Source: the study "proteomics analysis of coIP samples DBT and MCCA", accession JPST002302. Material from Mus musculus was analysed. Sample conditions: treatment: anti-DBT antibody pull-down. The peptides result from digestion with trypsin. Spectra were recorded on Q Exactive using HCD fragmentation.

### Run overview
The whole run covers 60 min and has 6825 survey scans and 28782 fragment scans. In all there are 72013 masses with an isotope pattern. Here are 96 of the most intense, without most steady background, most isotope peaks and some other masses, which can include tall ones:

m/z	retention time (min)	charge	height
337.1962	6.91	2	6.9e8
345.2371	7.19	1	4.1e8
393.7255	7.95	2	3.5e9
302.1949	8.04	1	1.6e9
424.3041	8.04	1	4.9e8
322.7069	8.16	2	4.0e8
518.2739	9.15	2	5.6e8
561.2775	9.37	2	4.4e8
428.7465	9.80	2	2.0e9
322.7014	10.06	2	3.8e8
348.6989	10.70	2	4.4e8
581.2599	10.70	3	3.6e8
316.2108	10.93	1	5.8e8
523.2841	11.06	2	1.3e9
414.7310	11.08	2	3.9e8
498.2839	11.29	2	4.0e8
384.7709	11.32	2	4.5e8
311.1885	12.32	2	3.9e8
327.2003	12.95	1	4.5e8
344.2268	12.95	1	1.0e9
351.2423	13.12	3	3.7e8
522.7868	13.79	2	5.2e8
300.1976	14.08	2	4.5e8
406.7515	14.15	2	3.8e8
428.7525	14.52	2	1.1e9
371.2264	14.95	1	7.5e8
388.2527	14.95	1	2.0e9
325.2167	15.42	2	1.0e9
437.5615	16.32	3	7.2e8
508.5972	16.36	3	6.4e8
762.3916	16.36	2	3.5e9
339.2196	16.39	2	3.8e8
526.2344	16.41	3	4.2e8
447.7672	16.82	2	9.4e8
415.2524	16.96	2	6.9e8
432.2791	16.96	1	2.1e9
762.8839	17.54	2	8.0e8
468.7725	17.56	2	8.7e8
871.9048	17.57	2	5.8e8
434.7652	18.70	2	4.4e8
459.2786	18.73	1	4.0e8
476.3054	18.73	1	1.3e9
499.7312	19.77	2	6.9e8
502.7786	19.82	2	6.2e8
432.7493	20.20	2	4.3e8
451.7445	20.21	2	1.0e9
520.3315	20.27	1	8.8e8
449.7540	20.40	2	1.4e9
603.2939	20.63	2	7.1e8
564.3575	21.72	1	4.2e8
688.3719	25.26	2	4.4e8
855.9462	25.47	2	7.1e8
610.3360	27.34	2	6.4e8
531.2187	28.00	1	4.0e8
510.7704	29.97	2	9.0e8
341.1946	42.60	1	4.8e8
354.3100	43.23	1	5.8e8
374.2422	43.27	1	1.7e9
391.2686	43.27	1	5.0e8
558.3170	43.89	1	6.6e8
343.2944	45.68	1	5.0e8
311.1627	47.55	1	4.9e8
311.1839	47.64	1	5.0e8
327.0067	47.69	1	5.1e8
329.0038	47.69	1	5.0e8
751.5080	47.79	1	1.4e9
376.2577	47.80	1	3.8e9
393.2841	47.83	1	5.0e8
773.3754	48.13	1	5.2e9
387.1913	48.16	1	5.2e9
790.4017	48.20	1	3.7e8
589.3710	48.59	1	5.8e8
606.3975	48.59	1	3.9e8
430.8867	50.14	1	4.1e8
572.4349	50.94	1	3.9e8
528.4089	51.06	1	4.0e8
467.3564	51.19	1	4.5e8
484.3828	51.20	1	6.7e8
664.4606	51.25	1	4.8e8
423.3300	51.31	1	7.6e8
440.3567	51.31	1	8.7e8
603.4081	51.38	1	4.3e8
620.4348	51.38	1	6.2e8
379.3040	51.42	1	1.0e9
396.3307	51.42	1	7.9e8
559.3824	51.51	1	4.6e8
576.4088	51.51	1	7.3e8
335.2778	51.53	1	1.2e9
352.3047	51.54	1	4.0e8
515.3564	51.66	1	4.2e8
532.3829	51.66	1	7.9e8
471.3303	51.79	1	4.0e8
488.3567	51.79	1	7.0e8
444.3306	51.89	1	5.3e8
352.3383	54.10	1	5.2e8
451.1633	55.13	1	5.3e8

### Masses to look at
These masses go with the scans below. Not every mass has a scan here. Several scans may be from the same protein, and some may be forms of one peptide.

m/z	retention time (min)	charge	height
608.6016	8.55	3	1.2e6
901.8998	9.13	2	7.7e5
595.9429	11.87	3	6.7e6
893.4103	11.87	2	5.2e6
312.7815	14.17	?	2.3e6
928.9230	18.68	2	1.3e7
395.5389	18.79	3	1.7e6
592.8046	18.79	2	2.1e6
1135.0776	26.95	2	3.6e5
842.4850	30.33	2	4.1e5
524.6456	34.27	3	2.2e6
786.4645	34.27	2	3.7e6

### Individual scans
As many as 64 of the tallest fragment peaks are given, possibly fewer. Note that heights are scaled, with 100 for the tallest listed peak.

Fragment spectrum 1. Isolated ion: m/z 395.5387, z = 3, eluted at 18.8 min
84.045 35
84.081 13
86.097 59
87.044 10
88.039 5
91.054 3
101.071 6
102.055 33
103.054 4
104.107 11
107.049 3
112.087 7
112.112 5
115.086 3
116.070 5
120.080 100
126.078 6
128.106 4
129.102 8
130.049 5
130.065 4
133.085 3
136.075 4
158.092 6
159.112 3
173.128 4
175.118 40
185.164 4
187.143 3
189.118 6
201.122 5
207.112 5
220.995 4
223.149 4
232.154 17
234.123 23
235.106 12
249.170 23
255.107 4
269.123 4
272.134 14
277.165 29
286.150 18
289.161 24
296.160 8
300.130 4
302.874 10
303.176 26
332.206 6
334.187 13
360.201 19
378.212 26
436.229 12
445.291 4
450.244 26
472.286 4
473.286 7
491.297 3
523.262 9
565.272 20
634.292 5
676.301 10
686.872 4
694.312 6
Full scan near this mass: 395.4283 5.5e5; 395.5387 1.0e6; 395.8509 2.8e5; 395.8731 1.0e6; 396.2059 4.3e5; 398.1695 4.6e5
Identified fragments:
- 175.118: y1+ +R
- 303.176: y2+ +Q
- 450.244: y3+ +F
- 565.272: y4+ +D
- 694.312: y5+ +E
- 277.165: b2+ +(+26)-IH
- 378.212: b3+ +T
- 491.297: b4+ +L
- 158.092: y1-NH3+
- 286.150: y2-NH3+
- 676.301: y5-H2O+
- 360.201: b3-H2O+
- 473.286: b4-H2O+
- 112.112: a1+
- 249.170: a2+
- 84.045: immonium E-H2O
- 86.097: immonium L/I
- 88.039: immonium D
- 101.071: immonium Q
- 102.055: immonium E
- 112.087: immonium R-NH3
- 120.080: immonium F
Ranking:
1. (+26)-IHTLEDFQR (confidence 90%)

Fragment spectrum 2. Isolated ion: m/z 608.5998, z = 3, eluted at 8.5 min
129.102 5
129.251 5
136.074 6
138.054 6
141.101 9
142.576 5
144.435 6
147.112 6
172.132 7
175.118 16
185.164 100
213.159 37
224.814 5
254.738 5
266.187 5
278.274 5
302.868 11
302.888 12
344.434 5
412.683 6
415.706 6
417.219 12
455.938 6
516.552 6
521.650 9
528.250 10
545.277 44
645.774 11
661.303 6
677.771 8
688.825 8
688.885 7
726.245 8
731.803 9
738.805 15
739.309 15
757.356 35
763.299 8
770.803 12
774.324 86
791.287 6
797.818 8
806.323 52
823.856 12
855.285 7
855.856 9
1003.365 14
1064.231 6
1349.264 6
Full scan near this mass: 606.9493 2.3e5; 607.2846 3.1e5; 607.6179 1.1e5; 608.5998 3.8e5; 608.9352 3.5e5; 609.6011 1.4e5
Identified fragments:
- 175.118: y1+ +R
- 417.219: y4+ +GGQ
- 545.277: y5+ +Q
- 757.356: y7+ +PD
- 677.771: y12++
- 770.803: y14++ +GE
- 806.323: y15++ +A
- 855.856: y16++ +V
- 213.159: b2+ +LV
- 528.250: y5-NH3+
- 645.774: y12-CH4SO++
- 738.805: y14-CH4SO++
- 774.324: y15-CH4SO++
- 823.856: y16-CH4SO++
- 266.187: b3-H2O+
- 185.164: a2+
- 739.309: y14-CH4SO++ iso1
Ranking:
1. LVAGEM(ox)GQNEPDQGGQR plus a sodium ion in place of a proton (+21.982 Da), site not determined (confidence 90%)

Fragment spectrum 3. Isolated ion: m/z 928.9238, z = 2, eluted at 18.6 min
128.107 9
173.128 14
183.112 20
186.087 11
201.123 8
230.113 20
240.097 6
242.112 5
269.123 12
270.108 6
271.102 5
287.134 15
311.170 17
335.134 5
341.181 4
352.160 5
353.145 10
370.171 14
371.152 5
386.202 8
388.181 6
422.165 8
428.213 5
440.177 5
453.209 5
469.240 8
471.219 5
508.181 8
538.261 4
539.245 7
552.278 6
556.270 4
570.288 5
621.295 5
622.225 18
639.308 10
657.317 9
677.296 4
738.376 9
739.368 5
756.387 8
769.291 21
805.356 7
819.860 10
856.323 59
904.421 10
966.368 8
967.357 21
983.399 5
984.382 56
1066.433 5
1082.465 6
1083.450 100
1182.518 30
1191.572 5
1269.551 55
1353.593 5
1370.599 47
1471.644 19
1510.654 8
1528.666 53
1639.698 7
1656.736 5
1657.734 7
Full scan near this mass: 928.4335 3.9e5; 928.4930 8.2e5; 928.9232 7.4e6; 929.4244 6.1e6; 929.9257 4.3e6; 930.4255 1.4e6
Identified fragments:
- 622.225: y5+
- 769.291: y6+ +F
- 856.323: y7+ +S
- 984.382: y8+ +Q
- 1083.450: y9+ +V
- 1182.518: y10+ +V
- 1269.551: y11+ +S
- 1370.599: y12+ +T
- 1471.644: y13+ +T
- 1528.666: y14+ +G
- 1656.736: y15+ +Q
- 201.123: b2+ +VT
- 386.202: b4+ +QG
- 966.368: y8-H2O+
- 967.357: y8-NH3+
- 1066.433: y9-NH3+
- 1510.654: y14-H2O+
- 1639.698: y15-NH3+
- 819.860: y15-H2O++
- 183.112: b2-H2O+
- 311.170: b3-H2O+
- 469.240: b5-H2O+
- 570.288: b6-H2O+
- 657.317: b7-H2O+
- 756.387: b8-H2O+
- 173.128: a2+
- 186.087: internal QG
- 230.113: internal TQ
- 269.123: internal TQG-H2O
- 287.134: internal TQG
- 388.181: internal TQGT
- 1657.734: y15+ iso1
Ranking:
1. VTQGTTSVVQSFN(deam)RGDC(cam) (confidence 75%)

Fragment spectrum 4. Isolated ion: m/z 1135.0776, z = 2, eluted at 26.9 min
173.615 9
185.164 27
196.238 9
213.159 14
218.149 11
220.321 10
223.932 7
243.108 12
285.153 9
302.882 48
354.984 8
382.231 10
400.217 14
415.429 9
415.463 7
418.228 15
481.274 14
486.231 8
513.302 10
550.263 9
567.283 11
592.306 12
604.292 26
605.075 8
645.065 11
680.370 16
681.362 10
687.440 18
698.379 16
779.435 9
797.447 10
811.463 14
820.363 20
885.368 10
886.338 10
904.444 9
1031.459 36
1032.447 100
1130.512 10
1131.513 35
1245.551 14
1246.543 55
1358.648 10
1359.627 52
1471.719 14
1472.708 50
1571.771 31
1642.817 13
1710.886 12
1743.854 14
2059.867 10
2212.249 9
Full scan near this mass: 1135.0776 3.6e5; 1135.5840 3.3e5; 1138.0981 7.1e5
Identified fragments:
- 218.149: y2+ +AK
- 418.228: y4+ +AQ(deam)
- 604.292: y6+ +GE
- 820.363: y8+ +SE
- 1032.447: y10+ +PD
- 1131.513: y11+ +V
- 1246.543: y12+ +D
- 1359.627: y13+ +L
- 1472.708: y14+ +L
- 1571.771: y15+ +V
- 1642.817: y16+ +A
- 1743.854: y17+ +T
- 213.159: b2+ +LV
- 698.379: b8+
- 797.447: b9+ +V
- 400.217: y4-H2O+
- 680.370: b8-H2O+
- 681.362: b8-NH3+
- 779.435: b9-H2O+
- 185.164: a2+
- 243.108: internal GQG
- 285.153: internal VGQ
Ranking:
1. LVGQGATAVLLDVPDSEGEAQ(deam)AK (confidence 98%)

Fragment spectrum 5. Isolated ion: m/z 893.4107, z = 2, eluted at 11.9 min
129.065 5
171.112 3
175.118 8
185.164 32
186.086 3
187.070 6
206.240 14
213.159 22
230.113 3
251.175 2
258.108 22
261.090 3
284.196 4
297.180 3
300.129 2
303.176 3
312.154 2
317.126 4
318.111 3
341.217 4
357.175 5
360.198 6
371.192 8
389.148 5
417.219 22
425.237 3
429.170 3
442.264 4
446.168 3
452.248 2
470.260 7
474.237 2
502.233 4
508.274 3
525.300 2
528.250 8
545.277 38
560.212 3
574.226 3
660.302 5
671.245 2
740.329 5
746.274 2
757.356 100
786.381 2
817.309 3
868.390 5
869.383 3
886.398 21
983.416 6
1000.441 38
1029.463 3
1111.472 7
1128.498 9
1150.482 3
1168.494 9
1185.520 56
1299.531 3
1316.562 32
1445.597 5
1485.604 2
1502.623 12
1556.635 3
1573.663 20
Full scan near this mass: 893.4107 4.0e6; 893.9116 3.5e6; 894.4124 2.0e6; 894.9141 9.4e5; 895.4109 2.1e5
Against scan 2, the neutral mass is about 37.97 Da lighter. Shared peaks include scan 2's b2+, y1+, y4+, y5+ and y7+.
Identified fragments:
- 175.118: y1+ +R
- 303.176: y2+ +Q
- 360.198: y3+ +G
- 417.219: y4+ +G
- 545.277: y5+ +Q
- 660.302: y6+ +D
- 757.356: y7+ +P
- 886.398: y8+ +E
- 1000.441: y9+ +N
- 1128.498: y10+ +Q
- 1185.520: y11+ +G
- 1316.562: y12+ +M
- 1445.597: y13+ +E
- 1502.623: y14+ +G
- 1573.663: y15+ +A
- 213.159: b2+ +LV
- 284.196: b3+ +A
- 341.217: b4+ +G
- 470.260: b5+ +E
- 786.381: b8+ +MGQ
- 1029.463: b10+ +NE
- 528.250: y5-NH3+
- 740.329: y7-NH3+
- 868.390: y8-H2O+
- 983.416: y9-NH3+
- 1111.472: y10-NH3+
- 1168.494: y11-NH3+
- 1299.531: y12-NH3+
- 1485.604: y14-NH3+
- 1556.635: y15-NH3+
- 452.248: b5-H2O+
- 185.164: a2+
- 442.264: a5+
- 129.065: internal AG
- 171.112: internal VA
- 186.086: internal GQ
- 187.070: internal GE
- 258.108: internal AGE
- 261.090: internal EM
- 300.129: internal GQN
- 317.126: internal MGQ
- 318.111: internal GEM
- 357.175: internal VAGE
- 389.148: internal AGEM
- 429.170: internal GQNE
- 446.168: internal EMGQ
Ranking:
1. LVAGEMGQNEPDQGGQR (confidence 99%)

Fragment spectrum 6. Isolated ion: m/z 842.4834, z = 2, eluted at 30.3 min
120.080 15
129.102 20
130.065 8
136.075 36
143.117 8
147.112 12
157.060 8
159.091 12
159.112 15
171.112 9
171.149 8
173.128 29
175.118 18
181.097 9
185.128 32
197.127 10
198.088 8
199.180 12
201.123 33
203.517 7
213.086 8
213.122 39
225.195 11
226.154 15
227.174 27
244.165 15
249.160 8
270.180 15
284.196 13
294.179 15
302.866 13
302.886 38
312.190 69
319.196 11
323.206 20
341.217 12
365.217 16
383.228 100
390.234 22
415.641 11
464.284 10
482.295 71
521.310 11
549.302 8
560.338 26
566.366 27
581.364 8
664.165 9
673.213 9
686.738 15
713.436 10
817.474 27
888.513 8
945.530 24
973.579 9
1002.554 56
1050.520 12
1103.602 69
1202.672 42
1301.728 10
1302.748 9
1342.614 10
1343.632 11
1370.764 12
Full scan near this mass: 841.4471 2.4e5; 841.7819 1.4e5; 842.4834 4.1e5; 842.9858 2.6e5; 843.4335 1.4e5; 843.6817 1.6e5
Identified fragments:
- 147.112: y1+ +K
- 319.196: y3+ +TA
- 390.234: y4+ +A
- 560.338: y6+ +GL
- 817.474: y9+ +SGL
- 888.513: y10+ +A
- 945.530: y11+ +G
- 1002.554: y12+ +G
- 1103.602: y13+ +T
- 1202.672: y14+ +V
- 1301.728: y15+ +V
- 213.122: b2+ +(ac)-GL
- 312.190: b3+ +V
- 383.228: b4+ +A
- 482.295: b5+ +V
- 581.364: b6+ +V
- 129.102: y1-H2O+
- 201.123: y2-NH3+
- 294.179: b3-H2O+
- 365.217: b4-H2O+
- 464.284: b5-H2O+
- 185.128: a2+
- 284.196: a3+
- 143.117: internal VA-CO
- 171.112: internal VA
- 270.180: internal VAV
- 341.217: internal GLGL
Ranking:
1. (ac)-GLVAVVTGGASGLGLATAK (confidence 75%)

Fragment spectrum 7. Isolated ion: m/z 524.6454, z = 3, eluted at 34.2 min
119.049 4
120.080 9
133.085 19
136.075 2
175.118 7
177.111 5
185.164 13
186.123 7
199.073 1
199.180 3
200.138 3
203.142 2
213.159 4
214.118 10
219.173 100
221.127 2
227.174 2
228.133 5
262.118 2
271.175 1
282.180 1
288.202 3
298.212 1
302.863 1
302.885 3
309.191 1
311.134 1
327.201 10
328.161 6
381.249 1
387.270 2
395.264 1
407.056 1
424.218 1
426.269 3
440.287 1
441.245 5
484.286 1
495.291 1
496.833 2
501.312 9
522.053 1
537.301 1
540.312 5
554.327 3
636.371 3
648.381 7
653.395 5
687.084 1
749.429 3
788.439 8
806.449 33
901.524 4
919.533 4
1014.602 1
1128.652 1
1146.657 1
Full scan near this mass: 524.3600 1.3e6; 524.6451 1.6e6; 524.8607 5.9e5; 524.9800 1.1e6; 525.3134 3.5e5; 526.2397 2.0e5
Identified fragments:
- 175.118: y1+ +R
- 288.202: y2+ +I
- 387.270: y3+ +V
- 501.312: y4+ +N
- 648.381: y5+ +F
- 749.429: y6+ +T
- 806.449: y7+ +G
- 919.533: y8+ +I
- 1146.657: y10+ +NL
- 213.159: b2+ +VI
- 327.201: b3+ +N
- 426.269: b4+ +V
- 540.312: b5+ +N
- 653.395: b6+ +L
- 271.175: y2-NH3+
- 484.286: y4-NH3+
- 788.439: y7-H2O+
- 901.524: y8-H2O+
- 1014.602: y9-H2O+
- 1128.652: y10-H2O+
- 309.191: b3-H2O+
- 636.371: b6-NH3+
- 185.164: a2+
- 186.123: internal NV-CO
- 199.180: internal LI-CO
- 200.138: internal IN-CO
- 214.118: internal NV
- 227.174: internal LI
- 228.133: internal IN
- 262.118: internal FN
- 328.161: internal NVN
- 440.287: internal VNLI
- 441.245: internal INVN
- 120.080: immonium F
Ranking:
1. VINVNLIGTFNVIR (confidence 99%)

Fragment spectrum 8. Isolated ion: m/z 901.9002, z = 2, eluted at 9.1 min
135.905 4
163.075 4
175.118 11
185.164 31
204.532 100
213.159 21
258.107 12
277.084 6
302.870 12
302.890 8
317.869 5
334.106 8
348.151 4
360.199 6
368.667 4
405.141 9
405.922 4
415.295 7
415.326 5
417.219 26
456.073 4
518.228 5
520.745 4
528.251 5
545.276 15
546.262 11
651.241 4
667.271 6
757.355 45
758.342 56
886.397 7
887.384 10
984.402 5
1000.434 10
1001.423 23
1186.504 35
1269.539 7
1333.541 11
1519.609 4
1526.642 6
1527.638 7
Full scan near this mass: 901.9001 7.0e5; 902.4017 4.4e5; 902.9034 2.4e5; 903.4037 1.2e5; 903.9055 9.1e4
Relative to scan 5, the neutral mass is about 16.98 Da heavier. Recurring here: that scan's b2+, y1+, y3+, y4+, y5+, y7+ and y8+. Moved by the same mass: scan 5's y12+ to 1333.541, y14+ to 1519.609.
Identified fragments:
- 175.118: y1+ +R
- 360.199: y3+ +GQ
- 417.219: y4+ +G
- 545.276: y5+ +Q
- 757.355: y7+ +PD
- 886.397: y8+ +E
- 1001.423: y9+ +N(deam)
- 1186.504: y11+ +GQ
- 1333.541: y12+ +M(ox)
- 667.271: y12++
- 1519.609: y14+ +GE
- 213.159: b2+ +LV
- 528.251: y5-NH3+
- 984.402: y9-NH3+
- 1269.539: y12-CH4SO+
- 1526.642: y15-CH4SO+
- 185.164: a2+
- 258.107: internal AGE
- 277.084: internal EM(ox)
- 334.106: internal GEM(ox)
- 405.141: internal AGEM(ox)
- 1527.638: y15-CH4SO+ iso1
Ranking:
1. LVAGEM(ox)GQN(deam)EPDQGGQR (confidence 55%)
2. LVAGEM(ox)GQNEPDQ(deam)GGQR (confidence 35%)

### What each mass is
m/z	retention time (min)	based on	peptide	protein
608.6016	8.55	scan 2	LVAGEM(ox)GQNEPDQGGQR with a sodium ion in place of a proton (+21.982 Da); the site is not settled	Hsd17b10
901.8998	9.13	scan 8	LVAGEM(ox)GQN(deam)EPDQGGQR (site uncertain)	Hsd17b10
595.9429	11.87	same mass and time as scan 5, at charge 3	LVAGEMGQNEPDQGGQR	Hsd17b10
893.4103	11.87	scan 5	LVAGEMGQNEPDQGGQR	Hsd17b10
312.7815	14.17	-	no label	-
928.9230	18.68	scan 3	VTQGTTSVVQSFN(deam)RGDC(cam) (uncertain)	-
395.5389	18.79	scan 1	(+26)-IHTLEDFQR	Hsd17b10
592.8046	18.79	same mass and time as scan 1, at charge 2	(+26)-IHTLEDFQR	Hsd17b10
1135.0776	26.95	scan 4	LVGQGATAVLLDVPDSEGEAQ(deam)AK	a variant or close relative of Hsd17b10
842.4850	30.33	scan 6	(ac)-GLVAVVTGGASGLGLATAK (uncertain)	a variant or close relative of Hsd17b10, if the peptide is right
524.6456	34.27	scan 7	VINVNLIGTFNVIR	Hsd17b10
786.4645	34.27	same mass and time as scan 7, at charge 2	VINVNLIGTFNVIR	Hsd17b10

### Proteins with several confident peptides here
- Scans 1, 2, 4, 5, 7 and 8: 4 peptides of 3-hydroxyacyl-CoA dehydrogenase type-2 (Hsd17b10, O08756) or of its close relatives. Scan 6 may belong here too.